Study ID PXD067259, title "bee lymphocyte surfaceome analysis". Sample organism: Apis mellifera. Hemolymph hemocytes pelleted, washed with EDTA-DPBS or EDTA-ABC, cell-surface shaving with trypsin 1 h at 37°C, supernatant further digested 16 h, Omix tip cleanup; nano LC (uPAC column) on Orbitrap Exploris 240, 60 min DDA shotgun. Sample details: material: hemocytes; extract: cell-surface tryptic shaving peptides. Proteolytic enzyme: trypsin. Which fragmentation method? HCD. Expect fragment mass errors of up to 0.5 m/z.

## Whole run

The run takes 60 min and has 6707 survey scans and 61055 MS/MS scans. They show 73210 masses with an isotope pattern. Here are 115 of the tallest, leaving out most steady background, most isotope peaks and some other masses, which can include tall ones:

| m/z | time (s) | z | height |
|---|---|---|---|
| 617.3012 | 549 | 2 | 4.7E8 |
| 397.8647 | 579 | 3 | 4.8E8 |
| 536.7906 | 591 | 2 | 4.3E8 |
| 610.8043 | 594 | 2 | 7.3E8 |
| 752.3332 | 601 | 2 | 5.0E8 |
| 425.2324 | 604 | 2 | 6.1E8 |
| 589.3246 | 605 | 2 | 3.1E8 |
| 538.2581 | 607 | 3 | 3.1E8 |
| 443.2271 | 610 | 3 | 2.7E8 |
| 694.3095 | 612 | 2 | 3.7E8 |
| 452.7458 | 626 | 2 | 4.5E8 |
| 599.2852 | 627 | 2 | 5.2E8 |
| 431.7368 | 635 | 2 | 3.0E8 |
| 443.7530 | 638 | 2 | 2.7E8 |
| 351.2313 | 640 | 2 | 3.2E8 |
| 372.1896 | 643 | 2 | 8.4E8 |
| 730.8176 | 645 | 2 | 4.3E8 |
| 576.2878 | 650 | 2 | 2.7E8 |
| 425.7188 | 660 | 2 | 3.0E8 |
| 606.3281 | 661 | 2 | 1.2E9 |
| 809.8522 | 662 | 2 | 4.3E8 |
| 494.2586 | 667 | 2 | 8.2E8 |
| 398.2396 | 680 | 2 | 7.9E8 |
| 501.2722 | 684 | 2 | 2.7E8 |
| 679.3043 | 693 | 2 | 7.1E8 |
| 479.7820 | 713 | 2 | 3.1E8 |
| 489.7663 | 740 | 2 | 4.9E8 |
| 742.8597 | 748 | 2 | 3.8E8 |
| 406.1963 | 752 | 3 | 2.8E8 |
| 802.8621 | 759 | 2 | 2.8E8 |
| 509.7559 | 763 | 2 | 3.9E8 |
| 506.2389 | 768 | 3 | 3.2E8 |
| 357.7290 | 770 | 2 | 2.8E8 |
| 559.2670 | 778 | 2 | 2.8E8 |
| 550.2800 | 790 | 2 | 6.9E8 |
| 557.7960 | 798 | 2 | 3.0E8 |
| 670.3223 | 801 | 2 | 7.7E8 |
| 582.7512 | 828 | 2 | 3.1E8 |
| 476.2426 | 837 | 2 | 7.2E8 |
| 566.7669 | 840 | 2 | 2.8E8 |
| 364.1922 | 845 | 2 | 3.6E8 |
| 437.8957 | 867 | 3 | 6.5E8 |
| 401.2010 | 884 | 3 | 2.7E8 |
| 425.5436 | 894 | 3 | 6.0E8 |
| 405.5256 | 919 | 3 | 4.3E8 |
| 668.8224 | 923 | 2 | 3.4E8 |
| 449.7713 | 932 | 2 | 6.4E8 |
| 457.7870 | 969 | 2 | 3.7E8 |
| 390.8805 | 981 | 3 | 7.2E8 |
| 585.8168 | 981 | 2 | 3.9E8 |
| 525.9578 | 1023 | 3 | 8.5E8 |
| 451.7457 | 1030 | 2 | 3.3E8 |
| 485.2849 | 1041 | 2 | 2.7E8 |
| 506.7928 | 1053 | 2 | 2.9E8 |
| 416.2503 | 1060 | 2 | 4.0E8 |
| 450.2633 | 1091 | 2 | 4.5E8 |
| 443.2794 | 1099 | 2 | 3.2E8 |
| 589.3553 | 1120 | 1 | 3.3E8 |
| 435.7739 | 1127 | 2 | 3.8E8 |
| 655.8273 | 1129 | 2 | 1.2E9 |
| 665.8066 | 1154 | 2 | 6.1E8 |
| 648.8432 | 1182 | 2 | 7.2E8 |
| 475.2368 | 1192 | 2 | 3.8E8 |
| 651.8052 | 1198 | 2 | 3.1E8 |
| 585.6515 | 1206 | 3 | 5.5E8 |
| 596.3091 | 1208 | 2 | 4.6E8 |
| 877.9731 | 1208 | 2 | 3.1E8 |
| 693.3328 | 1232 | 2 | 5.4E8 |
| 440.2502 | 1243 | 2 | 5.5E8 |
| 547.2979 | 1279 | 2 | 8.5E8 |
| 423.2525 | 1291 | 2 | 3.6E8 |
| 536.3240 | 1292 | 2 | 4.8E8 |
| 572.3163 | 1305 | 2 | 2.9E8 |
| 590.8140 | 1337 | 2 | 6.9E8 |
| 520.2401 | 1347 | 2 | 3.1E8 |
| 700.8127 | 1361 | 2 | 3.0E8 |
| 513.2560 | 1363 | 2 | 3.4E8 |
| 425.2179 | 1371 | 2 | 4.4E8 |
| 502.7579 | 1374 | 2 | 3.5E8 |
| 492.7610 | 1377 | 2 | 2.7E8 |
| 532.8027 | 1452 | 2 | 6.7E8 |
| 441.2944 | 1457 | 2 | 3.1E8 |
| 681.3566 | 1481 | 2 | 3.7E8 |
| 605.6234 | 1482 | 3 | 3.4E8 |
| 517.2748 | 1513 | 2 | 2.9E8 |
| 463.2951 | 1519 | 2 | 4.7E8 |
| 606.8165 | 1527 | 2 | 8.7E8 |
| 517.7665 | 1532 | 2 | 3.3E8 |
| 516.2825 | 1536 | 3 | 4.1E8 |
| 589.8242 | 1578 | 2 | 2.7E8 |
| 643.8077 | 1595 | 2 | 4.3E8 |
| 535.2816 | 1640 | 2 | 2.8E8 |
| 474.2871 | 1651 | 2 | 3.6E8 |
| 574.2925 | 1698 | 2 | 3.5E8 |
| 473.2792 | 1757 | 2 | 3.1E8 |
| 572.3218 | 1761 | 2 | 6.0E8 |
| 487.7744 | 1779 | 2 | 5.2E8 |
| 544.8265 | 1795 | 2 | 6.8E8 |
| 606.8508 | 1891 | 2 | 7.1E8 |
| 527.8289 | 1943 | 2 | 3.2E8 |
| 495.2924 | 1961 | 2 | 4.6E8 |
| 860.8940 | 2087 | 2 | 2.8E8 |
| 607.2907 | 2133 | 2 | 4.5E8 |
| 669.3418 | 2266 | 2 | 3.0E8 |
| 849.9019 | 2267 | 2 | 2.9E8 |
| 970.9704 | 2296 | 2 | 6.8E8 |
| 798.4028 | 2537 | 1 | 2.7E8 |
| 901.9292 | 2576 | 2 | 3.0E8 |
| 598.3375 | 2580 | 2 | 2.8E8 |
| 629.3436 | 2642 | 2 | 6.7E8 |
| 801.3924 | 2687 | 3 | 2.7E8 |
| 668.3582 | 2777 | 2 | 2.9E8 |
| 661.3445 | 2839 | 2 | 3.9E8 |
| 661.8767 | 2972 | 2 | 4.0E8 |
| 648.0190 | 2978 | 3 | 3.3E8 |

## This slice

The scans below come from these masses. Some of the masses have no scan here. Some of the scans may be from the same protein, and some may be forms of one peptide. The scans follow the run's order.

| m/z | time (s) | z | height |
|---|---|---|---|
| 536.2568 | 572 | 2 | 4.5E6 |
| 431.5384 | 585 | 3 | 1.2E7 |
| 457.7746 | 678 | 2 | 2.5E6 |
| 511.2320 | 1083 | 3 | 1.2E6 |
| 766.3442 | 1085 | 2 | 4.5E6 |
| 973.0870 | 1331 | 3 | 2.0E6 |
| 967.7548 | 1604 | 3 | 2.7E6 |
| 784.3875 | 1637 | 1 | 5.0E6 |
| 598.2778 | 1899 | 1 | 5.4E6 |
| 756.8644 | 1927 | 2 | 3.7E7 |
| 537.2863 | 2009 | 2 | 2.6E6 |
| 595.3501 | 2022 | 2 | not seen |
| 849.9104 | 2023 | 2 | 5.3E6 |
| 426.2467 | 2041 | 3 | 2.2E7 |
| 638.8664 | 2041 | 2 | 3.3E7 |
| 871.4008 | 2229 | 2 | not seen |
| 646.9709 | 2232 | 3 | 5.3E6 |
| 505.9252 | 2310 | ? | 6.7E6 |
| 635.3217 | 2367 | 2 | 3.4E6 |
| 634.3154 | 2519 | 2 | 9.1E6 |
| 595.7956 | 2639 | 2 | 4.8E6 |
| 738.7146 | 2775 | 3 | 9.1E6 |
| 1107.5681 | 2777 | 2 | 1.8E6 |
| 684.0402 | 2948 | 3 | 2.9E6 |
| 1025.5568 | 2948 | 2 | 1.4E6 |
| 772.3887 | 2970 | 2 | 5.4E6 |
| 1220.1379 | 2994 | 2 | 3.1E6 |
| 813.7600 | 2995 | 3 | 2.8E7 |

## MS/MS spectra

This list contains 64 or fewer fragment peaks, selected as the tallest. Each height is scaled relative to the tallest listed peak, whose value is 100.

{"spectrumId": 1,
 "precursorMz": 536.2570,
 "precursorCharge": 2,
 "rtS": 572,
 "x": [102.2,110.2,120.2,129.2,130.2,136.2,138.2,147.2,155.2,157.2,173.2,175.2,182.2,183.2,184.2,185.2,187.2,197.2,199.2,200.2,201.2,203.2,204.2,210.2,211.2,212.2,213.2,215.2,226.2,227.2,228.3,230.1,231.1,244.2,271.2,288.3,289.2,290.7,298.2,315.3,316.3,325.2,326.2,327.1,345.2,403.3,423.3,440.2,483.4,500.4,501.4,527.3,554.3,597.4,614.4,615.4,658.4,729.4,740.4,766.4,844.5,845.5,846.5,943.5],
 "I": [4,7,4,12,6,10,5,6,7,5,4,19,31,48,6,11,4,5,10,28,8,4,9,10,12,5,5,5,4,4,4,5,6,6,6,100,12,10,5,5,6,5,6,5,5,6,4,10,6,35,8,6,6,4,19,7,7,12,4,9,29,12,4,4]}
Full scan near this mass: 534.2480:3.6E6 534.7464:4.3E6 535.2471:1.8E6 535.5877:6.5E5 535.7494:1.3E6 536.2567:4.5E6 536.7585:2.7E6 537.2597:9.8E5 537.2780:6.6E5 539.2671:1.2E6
Suggested sequence: QVDDNPDLR (prob. 0.99)
Source protein: Alpha-soluble NSF attachment protein (552830, A0A7M7GZ79)
Identified fragments: y(1)-H2O (157.2); y(1) (175.2); a(2) (200.2); b(2)-H2O (210.2); b(2)-NH3 (211.2); b(2) (228.3); y(2)-NH3 (271.2); y(2) (288.3); a(3) (315.3); b(3)-H2O (325.2); b(3)-NH3 (326.2); y(3) (403.3); b(4)-H2O (440.2); y(4)-NH3 (483.4); y(4) (500.4); y(4) M+1 (501.4); precursor-H2O^2+ (527.3); b(5)-H2O (554.3); y(5)-NH3 (597.4); y(5) (614.4); y(5) M+1 (615.4); y(6) (729.4); b(7)-H2O (766.4); y(7) (844.5); y(7) M+1 (845.5); y(8) (943.5)

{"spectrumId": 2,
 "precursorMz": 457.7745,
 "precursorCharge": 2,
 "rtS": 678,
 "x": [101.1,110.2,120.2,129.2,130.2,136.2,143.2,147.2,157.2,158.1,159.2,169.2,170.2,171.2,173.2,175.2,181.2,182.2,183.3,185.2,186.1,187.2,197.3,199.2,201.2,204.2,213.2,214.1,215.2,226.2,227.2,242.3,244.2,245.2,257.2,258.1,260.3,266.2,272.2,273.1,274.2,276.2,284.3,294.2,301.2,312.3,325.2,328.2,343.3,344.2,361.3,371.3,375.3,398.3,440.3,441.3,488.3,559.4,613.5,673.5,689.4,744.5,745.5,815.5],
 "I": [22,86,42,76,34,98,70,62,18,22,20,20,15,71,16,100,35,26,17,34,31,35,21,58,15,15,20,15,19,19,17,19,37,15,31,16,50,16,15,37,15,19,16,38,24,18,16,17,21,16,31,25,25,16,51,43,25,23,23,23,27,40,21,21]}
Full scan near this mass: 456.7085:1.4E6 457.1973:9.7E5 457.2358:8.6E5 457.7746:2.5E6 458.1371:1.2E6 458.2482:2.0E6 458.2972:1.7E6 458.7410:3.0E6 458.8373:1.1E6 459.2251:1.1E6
Suggested sequence: VAANAIVTR (prob. 0.99)
Source protein: Melanotransferrin (413167, A0A7M7R699)
Identified fragments: a(2) (143.2); y(1)-H2O (157.2); y(1)-NH3 (158.1); b(2) (171.2); y(1) (175.2); b(3) (242.3); y(2) (276.2); y(3) (375.3); y(4) (488.3); y(5) (559.4); y(6) (673.5); y(7) (744.5); y(7) M+1 (745.5); y(8) (815.5)

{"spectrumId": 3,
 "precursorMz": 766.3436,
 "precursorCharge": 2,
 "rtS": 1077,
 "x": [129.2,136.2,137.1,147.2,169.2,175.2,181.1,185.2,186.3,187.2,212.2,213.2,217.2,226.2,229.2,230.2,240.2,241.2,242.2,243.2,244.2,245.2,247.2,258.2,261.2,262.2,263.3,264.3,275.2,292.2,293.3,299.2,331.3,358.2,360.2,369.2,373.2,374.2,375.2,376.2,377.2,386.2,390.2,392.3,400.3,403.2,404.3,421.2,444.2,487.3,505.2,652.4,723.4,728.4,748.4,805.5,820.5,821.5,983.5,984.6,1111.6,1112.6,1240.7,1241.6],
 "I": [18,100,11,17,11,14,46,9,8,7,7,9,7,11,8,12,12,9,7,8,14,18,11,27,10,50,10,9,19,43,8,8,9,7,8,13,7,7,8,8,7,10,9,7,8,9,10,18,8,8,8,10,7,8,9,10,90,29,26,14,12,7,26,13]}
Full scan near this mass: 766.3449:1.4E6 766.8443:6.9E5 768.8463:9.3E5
Suggested sequence: YQEQYPAFQDSR (prob. 0.99)
Source protein: Alpha-soluble NSF attachment protein (552830, A0A7M7GZ79)
Identified fragments: y(1) (175.2); y(2)-NH3 (245.2); y(2) (262.2); b(2)-NH3 (275.2); b(2) (292.2); y(3)-NH3 (360.2); y(3) (377.2); b(3)-H2O (403.2); b(3)-NH3 (404.3); b(3) (421.2); y(4)-H2O (487.3); y(4) (505.2); y(5) (652.4); y(6) (723.4); y(7) (820.5); y(7) M+1 (821.5); y(8) (983.5); y(8) M+1 (984.6); y(9) (1111.6); y(9) M+1 (1112.6); y(10) (1240.7); y(10) M+1 (1241.6)

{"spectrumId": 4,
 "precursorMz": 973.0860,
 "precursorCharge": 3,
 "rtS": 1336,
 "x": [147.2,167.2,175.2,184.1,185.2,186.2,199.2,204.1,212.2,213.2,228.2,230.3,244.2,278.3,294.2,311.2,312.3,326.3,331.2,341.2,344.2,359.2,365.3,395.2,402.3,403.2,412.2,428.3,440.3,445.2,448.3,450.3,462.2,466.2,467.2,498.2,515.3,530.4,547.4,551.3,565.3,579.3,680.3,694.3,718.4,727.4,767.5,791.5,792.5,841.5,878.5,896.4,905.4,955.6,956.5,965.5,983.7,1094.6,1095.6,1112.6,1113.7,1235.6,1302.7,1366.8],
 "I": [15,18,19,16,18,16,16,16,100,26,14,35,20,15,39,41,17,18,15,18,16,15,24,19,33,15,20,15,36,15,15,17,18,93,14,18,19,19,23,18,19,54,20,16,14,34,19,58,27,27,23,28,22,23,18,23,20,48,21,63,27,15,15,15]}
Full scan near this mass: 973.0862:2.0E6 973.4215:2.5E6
Suggested sequence: INHTVDSESEPNVEMTNDNPDIGDM[Oxidation]K (prob. 0.99)
Source protein: Complement component 1 Q subcomponent-binding protein, mitochondrial (413762, A0A7M7R724)
Identified fragments: y(1) (147.2); b(2) (228.2); y(2) (294.2); b(3) (365.3); b(4)-H2O or y(4)-H2O (448.3); y(4) or b(4) (466.2); b(5)-H2O (547.4); b(5) (565.3); y(5) (579.3); b(6) (680.3); y(6) (694.3); b(7) (767.5); y(7) (791.5); y(7) M+1 (792.5); b(8)-H2O (878.5); b(8) (896.4); y(8) (905.4); b(9)-H2O (965.5); b(20)^2+ or b(10) (1112.6); y(11) (1235.6)

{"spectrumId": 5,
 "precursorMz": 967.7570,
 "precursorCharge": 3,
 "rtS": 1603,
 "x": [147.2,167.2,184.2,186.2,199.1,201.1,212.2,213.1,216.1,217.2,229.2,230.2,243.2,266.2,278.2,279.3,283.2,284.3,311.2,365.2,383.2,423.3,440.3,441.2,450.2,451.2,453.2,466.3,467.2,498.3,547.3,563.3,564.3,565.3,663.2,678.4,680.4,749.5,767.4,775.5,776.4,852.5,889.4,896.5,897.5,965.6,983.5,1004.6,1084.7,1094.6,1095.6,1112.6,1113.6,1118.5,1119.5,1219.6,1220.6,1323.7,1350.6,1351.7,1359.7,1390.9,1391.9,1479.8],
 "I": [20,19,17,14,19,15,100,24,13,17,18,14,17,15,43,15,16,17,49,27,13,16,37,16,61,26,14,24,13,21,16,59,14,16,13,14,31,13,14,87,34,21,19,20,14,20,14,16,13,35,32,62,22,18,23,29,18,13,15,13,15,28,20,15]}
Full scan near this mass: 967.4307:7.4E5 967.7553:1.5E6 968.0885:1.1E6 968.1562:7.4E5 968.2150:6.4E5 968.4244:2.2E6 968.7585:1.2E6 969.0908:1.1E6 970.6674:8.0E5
Against scan 4, this peptide measures about 15.99 Da lighter. Recurring here: scan 4's b(3), b(5), b(6), b(7), b(8) and y(1). Shifted by that mass: that scan's y(2) to 278.2, y(5) to 563.3, y(6) to 678.4, y(7) to 775.5, y(8) to 889.4.
Suggested sequence: INHTVDSESEPNVEMTNDNPDIGDMK (prob. 0.99)
Source protein: Complement component 1 Q subcomponent-binding protein, mitochondrial (413762, A0A7M7R724)
Identified fragments: y(1) (147.2); y(2) (278.2); b(5)^2+ (283.2); b(3) (365.2); y(4) (450.2); b(4) (466.3); b(5)-H2O (547.3); y(5) (563.3); y(5) M+1 (564.3); b(5) (565.3); y(6) (678.4); b(6) (680.4); b(7)-H2O (749.5); b(7) (767.4); y(7) (775.5); y(8) (889.4); b(8) (896.5); b(8) M+1 (897.5); b(9)-H2O (965.6); b(9) (983.5); y(9) (1004.6); b(10)-H2O (1094.6); b(20)^2+ or b(10) (1112.6); y(10) (1118.5); y(11) (1219.6); y(11) M+1 (1220.6); b(12) (1323.7); y(12) (1350.6); y(12) M+1 (1351.7); y(13) (1479.8)

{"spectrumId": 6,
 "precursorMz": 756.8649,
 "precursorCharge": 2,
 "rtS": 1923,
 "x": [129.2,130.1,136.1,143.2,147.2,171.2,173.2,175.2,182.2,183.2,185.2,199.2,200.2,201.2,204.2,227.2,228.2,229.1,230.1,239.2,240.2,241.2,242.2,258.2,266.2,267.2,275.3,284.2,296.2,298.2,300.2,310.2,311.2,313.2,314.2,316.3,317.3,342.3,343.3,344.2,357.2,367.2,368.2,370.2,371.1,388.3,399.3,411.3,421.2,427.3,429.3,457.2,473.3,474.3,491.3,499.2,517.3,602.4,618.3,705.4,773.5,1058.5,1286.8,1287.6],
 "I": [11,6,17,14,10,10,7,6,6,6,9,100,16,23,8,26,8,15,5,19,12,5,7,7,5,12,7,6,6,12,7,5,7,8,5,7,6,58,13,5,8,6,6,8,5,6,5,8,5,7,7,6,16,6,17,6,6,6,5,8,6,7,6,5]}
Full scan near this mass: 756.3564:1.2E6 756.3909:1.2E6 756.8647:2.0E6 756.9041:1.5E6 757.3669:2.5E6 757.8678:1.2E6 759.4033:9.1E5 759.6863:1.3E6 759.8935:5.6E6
Suggested sequence: LIDLSTSYEHTAY (prob. 0.65) or something unlisted (prob. 0.35)
Source protein: Complement component 1 Q subcomponent-binding protein, mitochondrial (413762, A0A7M7R724), if the peptide is right
Identified fragments: immonium Y (136.1); y(1) (182.2); a(2) (199.2); b(2) (227.2); b(3) (342.3); a(4) (427.3); y(4)-H2O (473.3); y(4)-H2O M+1 (474.3); y(4) (491.3); y(5)-H2O (602.4); y(9) (1058.5); y(11) (1286.8); y(11) M+1 (1287.6)

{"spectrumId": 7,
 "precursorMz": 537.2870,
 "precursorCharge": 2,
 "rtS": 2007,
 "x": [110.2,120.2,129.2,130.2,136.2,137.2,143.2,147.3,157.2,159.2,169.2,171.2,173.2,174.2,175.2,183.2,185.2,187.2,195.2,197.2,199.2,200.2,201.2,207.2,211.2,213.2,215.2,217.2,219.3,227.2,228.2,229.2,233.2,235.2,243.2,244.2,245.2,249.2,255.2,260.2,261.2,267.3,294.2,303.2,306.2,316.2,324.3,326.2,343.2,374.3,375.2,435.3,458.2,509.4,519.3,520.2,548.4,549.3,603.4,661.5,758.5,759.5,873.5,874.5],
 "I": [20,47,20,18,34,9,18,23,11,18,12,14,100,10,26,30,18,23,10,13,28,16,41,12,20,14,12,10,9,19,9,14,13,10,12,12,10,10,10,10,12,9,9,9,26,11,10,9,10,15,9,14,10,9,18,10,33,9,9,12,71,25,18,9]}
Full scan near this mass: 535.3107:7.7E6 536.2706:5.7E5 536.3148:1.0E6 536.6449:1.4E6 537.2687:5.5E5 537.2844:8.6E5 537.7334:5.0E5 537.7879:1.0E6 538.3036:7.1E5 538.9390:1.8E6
Suggested sequence: SLDPILEMR (prob. 0.99)
Source protein: Melanotransferrin (413167, A0A7M7R699)
Identified fragments: y(1)-H2O (157.2); a(2) (173.2); y(1) (175.2); b(2)-H2O (183.2); b(2) (201.2); y(2) (306.2); b(3) (316.2); y(3) (435.3); y(4) (548.4); y(4) M+1 (549.3); y(5) (661.5); y(6) (758.5); y(6) M+1 (759.5); y(7) (873.5); y(7) M+1 (874.5)

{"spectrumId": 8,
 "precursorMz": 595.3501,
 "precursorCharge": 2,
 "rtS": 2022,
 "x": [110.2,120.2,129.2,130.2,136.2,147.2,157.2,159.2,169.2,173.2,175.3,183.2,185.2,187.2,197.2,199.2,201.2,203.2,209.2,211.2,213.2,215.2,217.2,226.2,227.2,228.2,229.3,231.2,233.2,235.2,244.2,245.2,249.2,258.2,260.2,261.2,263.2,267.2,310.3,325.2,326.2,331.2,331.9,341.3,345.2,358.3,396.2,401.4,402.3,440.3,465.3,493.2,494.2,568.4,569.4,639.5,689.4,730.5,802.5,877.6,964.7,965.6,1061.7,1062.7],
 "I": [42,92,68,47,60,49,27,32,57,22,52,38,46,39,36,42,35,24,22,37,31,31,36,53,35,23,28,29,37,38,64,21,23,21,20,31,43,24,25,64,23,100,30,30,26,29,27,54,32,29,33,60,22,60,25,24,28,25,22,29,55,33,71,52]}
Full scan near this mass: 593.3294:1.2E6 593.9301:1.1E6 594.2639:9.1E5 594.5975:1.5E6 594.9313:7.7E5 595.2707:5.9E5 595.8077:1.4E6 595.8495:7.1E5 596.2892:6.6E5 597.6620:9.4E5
Suggested sequence: KPSFTIDIIR (prob. 0.90)
Source protein: Complement component 1 Q subcomponent-binding protein, mitochondrial (413762, A0A7M7R724)
Identified fragments: immonium F (120.2); y(1)-H2O (157.2); y(1) (175.3); b(2)-NH3 (209.2); b(2) (226.2); y(3) (401.4); y(6) (730.5); y(7) (877.6); y(8) (964.7); y(8) M+1 (965.6); y(9) (1061.7); y(9) M+1 (1062.7)

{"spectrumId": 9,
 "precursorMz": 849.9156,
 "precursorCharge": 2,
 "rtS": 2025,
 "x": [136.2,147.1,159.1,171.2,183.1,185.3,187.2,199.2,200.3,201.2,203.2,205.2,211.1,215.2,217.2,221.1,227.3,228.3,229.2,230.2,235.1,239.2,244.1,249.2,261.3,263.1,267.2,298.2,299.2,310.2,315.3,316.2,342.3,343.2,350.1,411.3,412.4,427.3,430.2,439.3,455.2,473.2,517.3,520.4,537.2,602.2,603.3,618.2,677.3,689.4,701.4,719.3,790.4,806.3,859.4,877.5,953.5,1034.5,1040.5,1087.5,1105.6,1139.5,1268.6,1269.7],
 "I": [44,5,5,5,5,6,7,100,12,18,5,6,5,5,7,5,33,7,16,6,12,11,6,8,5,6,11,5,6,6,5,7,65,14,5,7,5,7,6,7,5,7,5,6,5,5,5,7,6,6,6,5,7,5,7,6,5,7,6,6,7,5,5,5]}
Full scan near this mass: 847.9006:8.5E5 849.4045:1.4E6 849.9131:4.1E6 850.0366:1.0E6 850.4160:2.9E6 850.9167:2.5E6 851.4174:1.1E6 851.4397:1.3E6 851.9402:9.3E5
Suggested sequence: LIDLSTSYEHTAYVS (prob. 0.99)
Source protein: Complement component 1 Q subcomponent-binding protein, mitochondrial (413762, A0A7M7R724)
Identified fragments: immonium Y (136.2); y(2)-H2O (187.2); a(2) (199.2); y(2) (205.2); b(2) (227.3); b(3) (342.3); a(4) (427.3); y(4) (439.3); b(4) (455.2); y(6) (677.3); y(7) (806.3); y(10)-H2O (1139.5)

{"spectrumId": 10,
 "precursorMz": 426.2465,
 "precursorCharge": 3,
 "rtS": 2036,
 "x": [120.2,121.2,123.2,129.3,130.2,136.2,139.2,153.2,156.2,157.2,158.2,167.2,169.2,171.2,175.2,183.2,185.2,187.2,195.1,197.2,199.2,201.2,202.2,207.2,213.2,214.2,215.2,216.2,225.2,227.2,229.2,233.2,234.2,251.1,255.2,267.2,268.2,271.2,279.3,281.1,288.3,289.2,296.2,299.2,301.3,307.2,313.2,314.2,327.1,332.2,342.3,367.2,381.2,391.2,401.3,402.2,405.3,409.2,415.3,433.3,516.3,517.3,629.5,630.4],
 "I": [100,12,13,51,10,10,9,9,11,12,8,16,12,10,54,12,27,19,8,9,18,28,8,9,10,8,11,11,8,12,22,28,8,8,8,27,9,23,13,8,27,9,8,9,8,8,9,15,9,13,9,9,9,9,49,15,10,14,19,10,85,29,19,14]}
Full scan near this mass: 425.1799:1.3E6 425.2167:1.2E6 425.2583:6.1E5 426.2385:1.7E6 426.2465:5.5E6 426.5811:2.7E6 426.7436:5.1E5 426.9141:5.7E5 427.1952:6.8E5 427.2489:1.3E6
Compared with scan 8, this peptide measures about 87.03 Da heavier. Recurring here: that scan's y(1) and y(3). Moved by the same mass: scan 8's b(2) to 313.2 (b(3) here).
Suggested sequence: SKPSFTIDIIR (prob. 0.99)
Source protein: Complement component 1 Q subcomponent-binding protein, mitochondrial (413762, A0A7M7R724)
Identified fragments: immonium F (120.2); b(3)^2+ or y(1)-H2O (157.2); y(1) (175.2); b(2)-NH3 (199.2); b(2) (216.2); y(2)-NH3 (271.2); y(2) (288.3); b(3)-NH3 (296.2); b(3) (313.2); y(3) (401.3); y(3) M+1 (402.2); y(4) (516.3); y(4) M+1 (517.3); y(5) (629.5)

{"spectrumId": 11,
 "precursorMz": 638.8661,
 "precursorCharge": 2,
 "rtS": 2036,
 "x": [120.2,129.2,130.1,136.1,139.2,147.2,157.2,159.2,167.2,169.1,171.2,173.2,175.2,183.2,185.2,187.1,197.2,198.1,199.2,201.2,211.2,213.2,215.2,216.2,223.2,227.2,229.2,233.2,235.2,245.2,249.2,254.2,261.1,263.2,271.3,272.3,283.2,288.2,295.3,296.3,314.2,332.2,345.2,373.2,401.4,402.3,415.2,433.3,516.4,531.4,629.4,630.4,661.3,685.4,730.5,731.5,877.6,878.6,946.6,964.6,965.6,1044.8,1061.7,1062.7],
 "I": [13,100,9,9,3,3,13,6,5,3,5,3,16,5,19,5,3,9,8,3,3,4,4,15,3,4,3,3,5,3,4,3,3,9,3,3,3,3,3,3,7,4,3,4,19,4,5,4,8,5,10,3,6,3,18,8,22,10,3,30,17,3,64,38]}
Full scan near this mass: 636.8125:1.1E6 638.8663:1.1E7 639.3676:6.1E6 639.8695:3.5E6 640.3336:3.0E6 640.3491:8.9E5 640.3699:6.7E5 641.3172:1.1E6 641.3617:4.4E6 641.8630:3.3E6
Same neutral mass as scan 10, in a different charge state and at about the same time. Shared peaks include that scan's b(2), y(1), y(2), y(3), y(4) and y(5).
Suggested sequence: SKPSFTIDIIR (prob. 0.99)
Source protein: Complement component 1 Q subcomponent-binding protein, mitochondrial (413762, A0A7M7R724)
Identified fragments: immonium F (120.2); y(1)-H2O (157.2); y(1) (175.2); b(2)-H2O (198.1); b(2) (216.2); y(2)-NH3 (271.3); y(2) (288.2); b(3)-H2O (295.3); y(3) (401.4); y(3) M+1 (402.3); y(4) (516.4); y(9)^2+ (531.4); y(5) (629.4); y(6) (730.5); y(6) M+1 (731.5); y(7) (877.6); y(7) M+1 (878.6); y(8)-H2O (946.6); y(8) (964.6); y(8) M+1 (965.6); y(9) (1061.7); y(9) M+1 (1062.7)

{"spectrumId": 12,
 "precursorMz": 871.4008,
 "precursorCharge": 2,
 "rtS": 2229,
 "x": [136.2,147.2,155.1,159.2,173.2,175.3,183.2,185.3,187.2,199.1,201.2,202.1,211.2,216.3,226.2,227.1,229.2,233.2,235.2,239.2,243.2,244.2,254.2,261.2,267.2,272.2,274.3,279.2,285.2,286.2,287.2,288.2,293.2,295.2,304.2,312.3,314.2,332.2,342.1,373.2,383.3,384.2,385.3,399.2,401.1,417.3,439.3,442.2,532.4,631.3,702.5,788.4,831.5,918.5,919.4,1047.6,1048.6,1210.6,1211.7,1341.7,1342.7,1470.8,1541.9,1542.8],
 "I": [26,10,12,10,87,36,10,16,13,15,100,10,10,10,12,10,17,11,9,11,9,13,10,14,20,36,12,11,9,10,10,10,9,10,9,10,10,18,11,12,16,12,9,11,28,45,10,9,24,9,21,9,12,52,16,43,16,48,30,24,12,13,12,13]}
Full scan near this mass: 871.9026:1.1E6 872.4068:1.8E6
Suggested sequence: SIAEMYESEAVDLER (prob. 0.99)
Source protein: Alpha-soluble NSF attachment protein (552830, A0A7M7GZ79)
Identified fragments: immonium Y (136.2); a(2) (173.2); y(1) (175.3); b(2)-H2O (183.2); b(2) (201.2); a(3) (244.2); b(3)-H2O (254.2); b(3) (272.2); y(2) (304.2); a(4) (373.2); b(4)-H2O (383.3); y(3)-H2O (399.2); y(3) (417.3); y(4) or b(5) (532.4); y(5) (631.3); y(6) (702.5); y(7) (831.5); y(8) (918.5); y(8) M+1 (919.4); y(9) (1047.6); y(9) M+1 (1048.6); y(10) (1210.6); y(10) M+1 (1211.7); y(11) (1341.7); y(11) M+1 (1342.7); y(12) (1470.8); y(13) (1541.9); y(13) M+1 (1542.8)

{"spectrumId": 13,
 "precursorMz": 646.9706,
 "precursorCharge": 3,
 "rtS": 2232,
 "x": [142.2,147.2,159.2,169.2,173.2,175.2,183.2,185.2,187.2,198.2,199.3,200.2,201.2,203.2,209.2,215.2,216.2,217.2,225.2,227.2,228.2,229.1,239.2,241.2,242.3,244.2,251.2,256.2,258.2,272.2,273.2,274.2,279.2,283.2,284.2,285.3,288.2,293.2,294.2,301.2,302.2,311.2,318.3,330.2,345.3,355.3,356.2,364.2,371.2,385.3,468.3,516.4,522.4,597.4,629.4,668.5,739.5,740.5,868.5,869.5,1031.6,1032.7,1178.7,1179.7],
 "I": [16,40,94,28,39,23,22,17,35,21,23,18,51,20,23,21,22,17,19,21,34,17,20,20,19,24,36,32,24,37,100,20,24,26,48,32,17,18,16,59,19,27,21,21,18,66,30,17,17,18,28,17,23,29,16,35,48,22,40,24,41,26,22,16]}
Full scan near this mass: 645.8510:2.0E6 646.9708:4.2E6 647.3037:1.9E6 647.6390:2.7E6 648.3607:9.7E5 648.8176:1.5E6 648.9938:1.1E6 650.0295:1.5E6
Suggested sequence: NWSSAGSAFYEAAELHAK (prob. 0.99)
Source protein: Alpha-soluble NSF attachment protein (552830, A0A7M7GZ79)
Identified fragments: y(1) (147.2); immonium W (159.2); y(2)-NH3 (201.2); a(2) (273.2); b(2)-H2O (283.2); b(2)-NH3 (284.2); b(2) (301.2); y(3) (355.3); b(3)-NH3 (371.2); y(4) (468.3); y(9)^2+ (516.4); y(5) (597.4); y(6) (668.5); y(7) (739.5); y(7) M+1 (740.5); y(8) (868.5); y(8) M+1 (869.5); y(9) (1031.6); y(9) M+1 (1032.7); y(10) (1178.7); y(10) M+1 (1179.7)

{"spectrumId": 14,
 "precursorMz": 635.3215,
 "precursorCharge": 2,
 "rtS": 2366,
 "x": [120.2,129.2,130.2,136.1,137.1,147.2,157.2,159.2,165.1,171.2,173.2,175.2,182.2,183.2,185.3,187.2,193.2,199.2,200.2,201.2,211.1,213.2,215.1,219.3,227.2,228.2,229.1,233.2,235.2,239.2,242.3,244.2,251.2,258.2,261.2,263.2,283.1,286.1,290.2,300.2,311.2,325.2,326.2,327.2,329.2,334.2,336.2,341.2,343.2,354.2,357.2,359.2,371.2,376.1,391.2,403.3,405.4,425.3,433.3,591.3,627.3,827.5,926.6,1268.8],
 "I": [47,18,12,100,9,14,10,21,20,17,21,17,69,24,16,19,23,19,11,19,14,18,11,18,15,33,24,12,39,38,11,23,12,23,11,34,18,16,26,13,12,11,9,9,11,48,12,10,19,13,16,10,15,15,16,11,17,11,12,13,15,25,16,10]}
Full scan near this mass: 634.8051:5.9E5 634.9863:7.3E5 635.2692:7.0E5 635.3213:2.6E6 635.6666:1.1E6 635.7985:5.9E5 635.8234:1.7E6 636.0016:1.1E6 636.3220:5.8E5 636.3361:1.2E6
Suggested sequence: VYAVAGEIIDGY (prob. 0.99)
Source protein: Complement component 1 Q subcomponent-binding protein, mitochondrial (413762, A0A7M7R724)
Identified fragments: immonium Y (136.1); y(1) (182.2); a(2) (235.2); y(2) (239.2); b(2) (263.2); b(3) (334.2); y(3)-H2O (336.2); y(3) (354.2); a(4) (405.4); b(4) (433.3)

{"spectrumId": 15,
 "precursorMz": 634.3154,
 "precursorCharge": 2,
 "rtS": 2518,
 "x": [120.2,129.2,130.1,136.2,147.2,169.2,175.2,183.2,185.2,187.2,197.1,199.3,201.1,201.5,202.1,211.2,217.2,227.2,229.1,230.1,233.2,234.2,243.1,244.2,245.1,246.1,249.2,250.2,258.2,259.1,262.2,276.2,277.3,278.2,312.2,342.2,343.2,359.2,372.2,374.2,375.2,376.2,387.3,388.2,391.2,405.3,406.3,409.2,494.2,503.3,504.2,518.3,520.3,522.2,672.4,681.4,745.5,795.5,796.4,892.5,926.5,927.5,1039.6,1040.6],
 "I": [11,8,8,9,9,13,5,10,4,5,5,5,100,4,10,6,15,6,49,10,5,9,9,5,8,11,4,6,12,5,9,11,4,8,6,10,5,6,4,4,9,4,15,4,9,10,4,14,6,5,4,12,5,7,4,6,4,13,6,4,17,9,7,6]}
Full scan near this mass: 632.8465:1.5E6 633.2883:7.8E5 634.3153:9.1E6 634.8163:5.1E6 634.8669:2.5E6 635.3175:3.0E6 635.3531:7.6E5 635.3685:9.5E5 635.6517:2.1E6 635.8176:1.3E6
Suggested sequence: DLLMNYLEEK (prob. 0.99)
Source protein: Complement component 1 Q subcomponent-binding protein, mitochondrial (413762, A0A7M7R724)
Identified fragments: y(1)-H2O (129.2); immonium Y (136.2); y(1) (147.2); a(2) (201.1); b(2)-H2O (211.2); b(2) (229.1); y(2)-H2O (258.2); y(2) (276.2); b(3) (342.2); y(3)-H2O (387.3); y(3) (405.3); y(4) (518.3); y(8)^2+ (520.3); y(5) (681.4); y(6) (795.5); y(6) M+1 (796.4); y(7) (926.5); y(7) M+1 (927.5); y(8) (1039.6); y(8) M+1 (1040.6)

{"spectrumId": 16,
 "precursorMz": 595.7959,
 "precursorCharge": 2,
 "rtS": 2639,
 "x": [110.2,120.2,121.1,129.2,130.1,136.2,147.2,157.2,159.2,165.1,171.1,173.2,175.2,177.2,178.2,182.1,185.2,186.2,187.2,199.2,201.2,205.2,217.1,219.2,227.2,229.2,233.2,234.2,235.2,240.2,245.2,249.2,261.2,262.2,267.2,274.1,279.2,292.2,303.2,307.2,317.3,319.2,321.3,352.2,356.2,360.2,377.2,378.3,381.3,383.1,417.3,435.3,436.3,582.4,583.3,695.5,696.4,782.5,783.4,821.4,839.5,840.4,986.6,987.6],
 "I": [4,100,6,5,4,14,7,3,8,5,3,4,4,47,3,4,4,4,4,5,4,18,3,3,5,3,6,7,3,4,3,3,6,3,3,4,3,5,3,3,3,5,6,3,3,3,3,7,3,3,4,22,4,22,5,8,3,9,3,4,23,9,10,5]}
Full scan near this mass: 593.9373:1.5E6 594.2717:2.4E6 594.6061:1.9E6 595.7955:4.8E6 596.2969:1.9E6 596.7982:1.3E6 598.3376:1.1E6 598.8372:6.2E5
Suggested sequence: GFFGSLFGGSSK (prob. 0.99)
Source protein: Alpha-soluble NSF attachment protein (552830, A0A7M7GZ79)
Identified fragments: immonium F (120.2); y(1)-H2O (129.2); y(1) (147.2); a(2) (177.2); b(2)-H2O (187.2); b(2) (205.2); y(2) (234.2); y(3)-H2O (303.2); y(3) (321.3); b(3) (352.2); y(4)-H2O (360.2); y(4) (378.3); a(4) (381.3); y(5)-H2O (417.3); y(5) (435.3); y(5) M+1 (436.3); y(6) (582.4); y(6) M+1 (583.3); y(7) (695.5); y(7) M+1 (696.4); y(8) (782.5); y(8) M+1 (783.4); y(9)-H2O (821.4); y(9) (839.5); y(9) M+1 (840.4); y(10) (986.6); y(10) M+1 (987.6)

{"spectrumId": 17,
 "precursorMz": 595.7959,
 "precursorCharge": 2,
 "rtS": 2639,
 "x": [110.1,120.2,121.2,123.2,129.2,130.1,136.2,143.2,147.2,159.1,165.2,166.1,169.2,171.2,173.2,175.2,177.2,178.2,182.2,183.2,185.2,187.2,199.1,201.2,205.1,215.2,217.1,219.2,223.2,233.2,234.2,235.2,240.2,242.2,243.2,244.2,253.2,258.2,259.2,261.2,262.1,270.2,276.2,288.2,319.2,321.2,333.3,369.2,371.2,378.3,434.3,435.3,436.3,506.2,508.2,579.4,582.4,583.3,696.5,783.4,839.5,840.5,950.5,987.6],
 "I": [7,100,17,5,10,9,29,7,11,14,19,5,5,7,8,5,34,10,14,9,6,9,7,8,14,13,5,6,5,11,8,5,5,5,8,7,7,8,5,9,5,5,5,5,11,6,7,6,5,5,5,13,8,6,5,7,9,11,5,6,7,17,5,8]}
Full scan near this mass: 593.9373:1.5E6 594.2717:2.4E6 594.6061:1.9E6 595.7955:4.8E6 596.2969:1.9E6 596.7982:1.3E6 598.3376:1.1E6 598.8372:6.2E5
Same precursor as scan 16 and at about the same time. The peaks in common include scan 16's b(2), y(1), y(3), y(4), y(5), y(6) and y(9).
Suggested sequence: GFFGSLFGGSSK (prob. 0.99)
Source protein: Alpha-soluble NSF attachment protein (552830, A0A7M7GZ79)
Identified fragments: immonium F (120.2); y(1)-H2O (129.2); y(1) (147.2); a(2) (177.2); b(2)-H2O (187.2); b(2) (205.1); y(2)-NH3 (217.1); y(3) (321.2); y(4) (378.3); y(5) (435.3); y(6) (582.4); y(9) (839.5)

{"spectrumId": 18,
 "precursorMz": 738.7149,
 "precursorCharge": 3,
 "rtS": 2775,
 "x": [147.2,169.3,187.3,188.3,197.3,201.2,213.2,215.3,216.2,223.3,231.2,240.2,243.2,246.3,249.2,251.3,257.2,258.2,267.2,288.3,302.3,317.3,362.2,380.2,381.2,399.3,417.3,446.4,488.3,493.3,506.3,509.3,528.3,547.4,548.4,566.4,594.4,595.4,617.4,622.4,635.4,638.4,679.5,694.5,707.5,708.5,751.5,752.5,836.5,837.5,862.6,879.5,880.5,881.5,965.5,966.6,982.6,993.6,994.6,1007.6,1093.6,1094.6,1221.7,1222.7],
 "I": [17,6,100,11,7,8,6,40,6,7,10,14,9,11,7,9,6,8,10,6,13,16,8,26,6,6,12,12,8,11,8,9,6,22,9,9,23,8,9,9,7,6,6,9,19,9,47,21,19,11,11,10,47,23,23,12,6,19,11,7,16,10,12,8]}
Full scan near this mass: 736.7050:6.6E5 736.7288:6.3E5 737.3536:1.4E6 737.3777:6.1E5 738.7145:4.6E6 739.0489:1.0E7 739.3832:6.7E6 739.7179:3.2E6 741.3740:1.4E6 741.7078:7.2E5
Suggested sequence: TLIEHIEEQQLEGFTEAVK (prob. 0.99)
Source protein: Alpha-soluble NSF attachment protein (552830, A0A7M7GZ79)
Identified fragments: y(1) (147.2); a(2) (187.3); b(2)-H2O (197.3); b(2) (215.3); y(2) (246.3); y(3) (317.3); y(4) (446.4); y(9)-H2O^2+ (488.3); y(5) or b(9)^2+ (547.4); a(5) (566.4); b(5) (594.4); b(5) M+1 (595.4); a(6) (679.5); y(6) (694.5); b(6) (707.5); b(6) M+1 (708.5); y(7) (751.5); y(7) M+1 (752.5); b(7) (836.5); b(7) M+1 (837.5); y(8)-H2O (862.6); y(15)^2+ (879.5); y(8) (880.5); y(8) M+1 (881.5); b(8) (965.5); b(8) M+1 (966.6); y(9) (993.6); y(9) M+1 (994.6); b(9) (1093.6); b(9) M+1 (1094.6); b(10) (1221.7); b(10) M+1 (1222.7)

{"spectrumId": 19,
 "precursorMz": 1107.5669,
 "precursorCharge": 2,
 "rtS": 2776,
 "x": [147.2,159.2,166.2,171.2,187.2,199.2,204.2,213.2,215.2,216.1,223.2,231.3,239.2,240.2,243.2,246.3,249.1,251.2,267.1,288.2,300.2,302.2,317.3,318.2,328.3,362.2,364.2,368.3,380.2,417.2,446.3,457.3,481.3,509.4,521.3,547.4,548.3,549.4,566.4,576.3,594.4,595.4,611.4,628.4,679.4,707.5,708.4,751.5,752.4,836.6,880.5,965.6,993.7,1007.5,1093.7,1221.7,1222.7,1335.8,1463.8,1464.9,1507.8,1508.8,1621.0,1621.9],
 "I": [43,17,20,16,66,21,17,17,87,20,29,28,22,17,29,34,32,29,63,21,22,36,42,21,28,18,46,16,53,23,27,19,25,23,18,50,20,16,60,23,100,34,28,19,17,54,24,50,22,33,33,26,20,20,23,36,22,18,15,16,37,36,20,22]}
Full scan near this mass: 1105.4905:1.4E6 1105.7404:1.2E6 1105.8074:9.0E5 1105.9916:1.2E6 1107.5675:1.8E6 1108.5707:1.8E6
The same neutral mass as scan 18, at another charge and at about the same time. Shared peaks include that scan's b(10), y(1), y(2), y(3), y(4), y(7), y(8) and y(9).
Suggested sequence: TLIEHIEEQQLEGFTEAVK (prob. 0.99)
Source protein: Alpha-soluble NSF attachment protein (552830, A0A7M7GZ79)
Identified fragments: y(1) (147.2); a(2) (187.2); b(2) (215.2); y(2) (246.3); a(3) or y(3)-NH3 (300.2); y(3) (317.3); b(3) (328.3); y(4) (446.3); b(4) (457.3); y(5) (547.4); y(5) M+1 (548.3); b(5)-H2O (576.3); b(5) (594.4); b(5) M+1 (595.4); b(10)^2+ (611.4); a(6) (679.4); b(6) (707.5); b(6) M+1 (708.4); y(7) (751.5); y(7) M+1 (752.4); b(7) (836.6); y(8) (880.5); b(8) (965.6); y(9) (993.7); b(9) (1093.7); b(10) (1221.7); b(10) M+1 (1222.7); b(12) (1463.8); b(12) M+1 (1464.9); y(13) (1507.8); y(13) M+1 (1508.8); y(14) (1621.0); y(14) M+1 (1621.9)

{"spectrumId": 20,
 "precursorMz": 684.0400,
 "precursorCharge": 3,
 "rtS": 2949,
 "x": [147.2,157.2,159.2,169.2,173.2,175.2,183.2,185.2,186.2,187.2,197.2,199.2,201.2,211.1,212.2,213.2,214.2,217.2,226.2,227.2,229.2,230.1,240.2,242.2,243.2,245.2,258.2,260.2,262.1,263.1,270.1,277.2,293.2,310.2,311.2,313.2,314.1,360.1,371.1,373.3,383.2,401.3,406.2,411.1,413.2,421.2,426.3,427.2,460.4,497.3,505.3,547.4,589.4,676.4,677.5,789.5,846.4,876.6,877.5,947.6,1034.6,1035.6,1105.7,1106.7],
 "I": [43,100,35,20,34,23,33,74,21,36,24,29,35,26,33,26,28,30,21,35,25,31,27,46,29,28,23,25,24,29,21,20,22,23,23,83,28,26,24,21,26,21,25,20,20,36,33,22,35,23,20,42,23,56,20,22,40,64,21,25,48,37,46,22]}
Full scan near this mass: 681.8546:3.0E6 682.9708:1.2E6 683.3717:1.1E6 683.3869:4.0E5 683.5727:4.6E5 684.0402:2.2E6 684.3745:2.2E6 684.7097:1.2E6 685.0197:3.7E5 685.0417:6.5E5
Suggested sequence: AIQIYEQVASASLESSLLK (prob. 0.99)
Source protein: Alpha-soluble NSF attachment protein (552830, A0A7M7GZ79)
Identified fragments: y(1) (147.2); a(2) (157.2); b(2) (185.2); y(3)^2+ (187.2); y(2)-H2O (242.2); y(2) (260.2); b(3) (313.2); y(3) (373.3); b(4) (426.3); y(4) (460.4); y(5) (547.4); b(5) (589.4); y(6) (676.4); y(6) M+1 (677.5); y(7) (789.5); b(7) (846.4); y(8) (876.6); y(8) M+1 (877.5); y(9) (947.6); y(10) (1034.6); y(10) M+1 (1035.6); y(11) (1105.7); y(11) M+1 (1106.7)

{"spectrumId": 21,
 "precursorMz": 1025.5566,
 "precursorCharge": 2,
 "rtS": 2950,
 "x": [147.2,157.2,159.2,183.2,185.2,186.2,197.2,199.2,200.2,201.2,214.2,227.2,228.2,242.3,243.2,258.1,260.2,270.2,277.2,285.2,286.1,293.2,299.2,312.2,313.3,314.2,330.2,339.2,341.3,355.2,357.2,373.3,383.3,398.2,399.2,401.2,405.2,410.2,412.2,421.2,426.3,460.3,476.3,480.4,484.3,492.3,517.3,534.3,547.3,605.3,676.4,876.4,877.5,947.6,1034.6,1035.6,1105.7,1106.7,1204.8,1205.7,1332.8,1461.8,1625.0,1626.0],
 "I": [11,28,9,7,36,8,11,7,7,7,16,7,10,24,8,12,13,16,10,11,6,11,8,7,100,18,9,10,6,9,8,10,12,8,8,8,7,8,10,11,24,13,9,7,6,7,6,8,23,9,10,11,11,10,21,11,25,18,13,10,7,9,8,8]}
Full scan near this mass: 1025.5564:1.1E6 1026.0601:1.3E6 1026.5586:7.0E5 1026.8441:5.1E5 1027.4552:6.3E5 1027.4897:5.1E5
Same neutral mass as scan 20, in a different charge state and at about the same time. Recurring here: that scan's y(3), y(4), y(5), y(6), y(8), y(9), y(10) and y(11).
Suggested sequence: AIQIYEQVASASLESSLLK (prob. 0.99)
Source protein: Alpha-soluble NSF attachment protein (552830, A0A7M7GZ79)
Identified fragments: y(1) (147.2); a(2) (157.2); b(2) (185.2); y(2)-H2O (242.3); y(2) (260.2); a(3) (285.2); b(3) (313.3); y(3) (373.3); a(4) (398.2); b(4) (426.3); y(4) (460.3); y(5) (547.3); y(6) (676.4); y(8) (876.4); y(9) (947.6); y(10) (1034.6); y(10) M+1 (1035.6); y(11) (1105.7); y(11) M+1 (1106.7); y(12) (1204.8); y(12) M+1 (1205.7); y(13) (1332.8); y(14) (1461.8); y(15) (1625.0); y(15) M+1 (1626.0)

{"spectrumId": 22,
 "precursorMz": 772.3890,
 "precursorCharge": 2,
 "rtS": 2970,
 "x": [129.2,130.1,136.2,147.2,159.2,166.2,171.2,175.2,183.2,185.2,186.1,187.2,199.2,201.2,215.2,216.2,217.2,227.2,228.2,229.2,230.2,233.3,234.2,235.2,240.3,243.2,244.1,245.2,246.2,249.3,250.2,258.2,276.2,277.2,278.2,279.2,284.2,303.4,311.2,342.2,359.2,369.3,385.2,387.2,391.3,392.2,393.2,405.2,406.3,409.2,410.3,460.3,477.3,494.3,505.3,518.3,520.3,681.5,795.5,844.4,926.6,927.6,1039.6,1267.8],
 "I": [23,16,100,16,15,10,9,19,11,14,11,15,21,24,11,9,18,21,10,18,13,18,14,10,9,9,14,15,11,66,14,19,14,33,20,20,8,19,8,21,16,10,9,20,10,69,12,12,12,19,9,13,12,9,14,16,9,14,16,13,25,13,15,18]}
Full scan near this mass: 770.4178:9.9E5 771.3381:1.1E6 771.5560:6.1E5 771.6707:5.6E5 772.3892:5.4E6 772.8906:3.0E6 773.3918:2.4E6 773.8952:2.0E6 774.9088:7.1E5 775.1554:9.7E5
Against scan 15, the neutral mass is about 276.15 Da heavier. The peaks in common include scan 15's y(2), y(3), y(4), y(5), y(6), y(7), y(8) and y(8)^2+. Shifted by that mass: scan 15's b(2) to 505.3 (b(4) here).
Suggested sequence: LYDLLMNYLEEK (prob. 0.99)
Source protein: Complement component 1 Q subcomponent-binding protein, mitochondrial (413762, A0A7M7R724)
Identified fragments: y(1)-H2O (129.2); immonium Y (136.2); y(1) (147.2); a(2) (249.3); y(2)-H2O (258.2); y(2) (276.2); b(2) (277.2); y(3)-H2O (387.2); b(3) (392.2); b(3) M+1 (393.2); y(3) (405.2); a(4) (477.3); b(4) (505.3); y(4) (518.3); y(8)^2+ (520.3); y(5) (681.5); y(6) (795.5); y(7) (926.6); y(7) M+1 (927.6); y(8) (1039.6); y(10) (1267.8)

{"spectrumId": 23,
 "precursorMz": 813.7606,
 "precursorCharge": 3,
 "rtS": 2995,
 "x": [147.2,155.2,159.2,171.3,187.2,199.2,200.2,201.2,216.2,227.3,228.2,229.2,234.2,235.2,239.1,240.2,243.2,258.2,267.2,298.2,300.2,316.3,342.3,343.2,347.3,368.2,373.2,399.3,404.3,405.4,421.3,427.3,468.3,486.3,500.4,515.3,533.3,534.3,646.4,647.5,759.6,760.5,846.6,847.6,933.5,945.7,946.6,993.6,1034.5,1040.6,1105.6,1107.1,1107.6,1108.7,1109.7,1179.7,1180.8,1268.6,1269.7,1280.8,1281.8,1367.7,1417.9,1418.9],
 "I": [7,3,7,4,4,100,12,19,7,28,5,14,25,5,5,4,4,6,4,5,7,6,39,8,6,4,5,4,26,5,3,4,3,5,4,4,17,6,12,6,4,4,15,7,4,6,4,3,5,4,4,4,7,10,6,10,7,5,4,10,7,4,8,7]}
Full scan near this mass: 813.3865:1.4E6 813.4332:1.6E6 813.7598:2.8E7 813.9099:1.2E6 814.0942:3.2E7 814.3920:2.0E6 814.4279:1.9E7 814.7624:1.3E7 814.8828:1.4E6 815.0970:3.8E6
Compared with scan 9, the neutral mass is about 740.44 Da heavier. Recurring here: scan 9's b(2) and b(3). Shifted by that mass: that scan's y(2) to 945.7 (y(9) here), y(4) to 1179.7 (y(11) here), y(6) to 1417.9 (y(13) here).
Suggested sequence: LIDLSTSYEHTAYVSLLEGLSK (prob. 0.99)
Source protein: Complement component 1 Q subcomponent-binding protein, mitochondrial (413762, A0A7M7R724)
Identified fragments: y(1) (147.2); a(2) (199.2); y(2)-H2O (216.2); b(2) (227.3); y(2) (234.2); y(5)^2+ (267.2); b(3) (342.3); y(3) (347.3); y(4) (404.3); y(4) M+1 (405.4); a(4) (427.3); y(5)-H2O (515.3); y(5) (533.3); y(5) M+1 (534.3); y(6) (646.4); y(6) M+1 (647.5); y(7) (759.6); y(8) (846.6); y(8) M+1 (847.6); y(9) (945.7); y(9) M+1 (946.6); y(20)^2+ (1107.1); y(10) (1108.7); y(10) M+1 (1109.7); y(11) (1179.7); y(11) M+1 (1180.8); y(12) (1280.8); y(12) M+1 (1281.8); y(13) (1417.9); y(13) M+1 (1418.9)

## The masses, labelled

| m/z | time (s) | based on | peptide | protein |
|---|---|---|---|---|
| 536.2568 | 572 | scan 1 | QVDDNPDLR | Alpha-soluble NSF attachment protein (A0A7M7GZ79) |
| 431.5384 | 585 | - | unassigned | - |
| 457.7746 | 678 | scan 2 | VAANAIVTR | Melanotransferrin (A0A7M7R699) |
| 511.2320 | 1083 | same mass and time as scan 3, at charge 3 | YQEQYPAFQDSR | Alpha-soluble NSF attachment protein (A0A7M7GZ79) |
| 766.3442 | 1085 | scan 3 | YQEQYPAFQDSR | Alpha-soluble NSF attachment protein (A0A7M7GZ79) |
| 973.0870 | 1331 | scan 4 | INHTVDSESEPNVEMTNDNPDIGDM[Oxidation]K | Complement component 1 Q subcomponent-binding protein, mitochondrial (A0A7M7R724) |
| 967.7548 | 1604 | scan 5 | INHTVDSESEPNVEMTNDNPDIGDMK | Complement component 1 Q subcomponent-binding protein, mitochondrial (A0A7M7R724) |
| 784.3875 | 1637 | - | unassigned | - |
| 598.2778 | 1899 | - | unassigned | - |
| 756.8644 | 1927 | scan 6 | LIDLSTSYEHTAY (uncertain) | Complement component 1 Q subcomponent-binding protein, mitochondrial (A0A7M7R724), if the peptide is right |
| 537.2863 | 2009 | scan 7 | SLDPILEMR | Melanotransferrin (A0A7M7R699) |
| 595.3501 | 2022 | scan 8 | KPSFTIDIIR | Complement component 1 Q subcomponent-binding protein, mitochondrial (A0A7M7R724) |
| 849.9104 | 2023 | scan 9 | LIDLSTSYEHTAYVS | Complement component 1 Q subcomponent-binding protein, mitochondrial (A0A7M7R724) |
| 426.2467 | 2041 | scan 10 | SKPSFTIDIIR | Complement component 1 Q subcomponent-binding protein, mitochondrial (A0A7M7R724) |
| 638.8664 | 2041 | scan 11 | SKPSFTIDIIR | Complement component 1 Q subcomponent-binding protein, mitochondrial (A0A7M7R724) |
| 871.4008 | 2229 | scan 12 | SIAEMYESEAVDLER | Alpha-soluble NSF attachment protein (A0A7M7GZ79) |
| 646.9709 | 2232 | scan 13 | NWSSAGSAFYEAAELHAK | Alpha-soluble NSF attachment protein (A0A7M7GZ79) |
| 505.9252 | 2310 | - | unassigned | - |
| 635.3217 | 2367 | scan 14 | VYAVAGEIIDGY | Complement component 1 Q subcomponent-binding protein, mitochondrial (A0A7M7R724) |
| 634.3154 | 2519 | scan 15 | DLLMNYLEEK | Complement component 1 Q subcomponent-binding protein, mitochondrial (A0A7M7R724) |
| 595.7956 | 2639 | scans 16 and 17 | GFFGSLFGGSSK | Alpha-soluble NSF attachment protein (A0A7M7GZ79) |
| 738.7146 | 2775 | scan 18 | TLIEHIEEQQLEGFTEAVK | Alpha-soluble NSF attachment protein (A0A7M7GZ79) |
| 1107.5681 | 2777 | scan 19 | TLIEHIEEQQLEGFTEAVK | Alpha-soluble NSF attachment protein (A0A7M7GZ79) |
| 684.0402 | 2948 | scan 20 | AIQIYEQVASASLESSLLK | Alpha-soluble NSF attachment protein (A0A7M7GZ79) |
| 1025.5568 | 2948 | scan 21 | AIQIYEQVASASLESSLLK | Alpha-soluble NSF attachment protein (A0A7M7GZ79) |
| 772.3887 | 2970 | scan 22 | LYDLLMNYLEEK | Complement component 1 Q subcomponent-binding protein, mitochondrial (A0A7M7R724) |
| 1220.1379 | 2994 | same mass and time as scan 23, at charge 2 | LIDLSTSYEHTAYVSLLEGLSK | Complement component 1 Q subcomponent-binding protein, mitochondrial (A0A7M7R724) |
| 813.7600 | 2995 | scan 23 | LIDLSTSYEHTAYVSLLEGLSK | Complement component 1 Q subcomponent-binding protein, mitochondrial (A0A7M7R724) |

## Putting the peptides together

- Scans 1, 3, 12, 13, 16, 17, 18, 19, 20 and 21: 7 peptides of Alpha-soluble NSF attachment protein (552830, A0A7M7GZ79). These scans cover residues 24-35, 55-72, 124-138, 179-197, 226-237, 244-262 and 284-292 of its 292 residues.
- Scans 2 and 7: 2 peptides of Melanotransferrin (413167, A0A7M7R699). These scans cover residues 441-449 and 712-720 of its 829 residues.
- Scans 4, 5, 8, 9, 10, 11, 14, 15, 22 and 23: 8 peptides of Complement component 1 Q subcomponent-binding protein, mitochondrial (413762, A0A7M7R724). These scans cover residues 128-164, 208-231 and 241-262 of its 267 residues. Scan 6 may belong here too.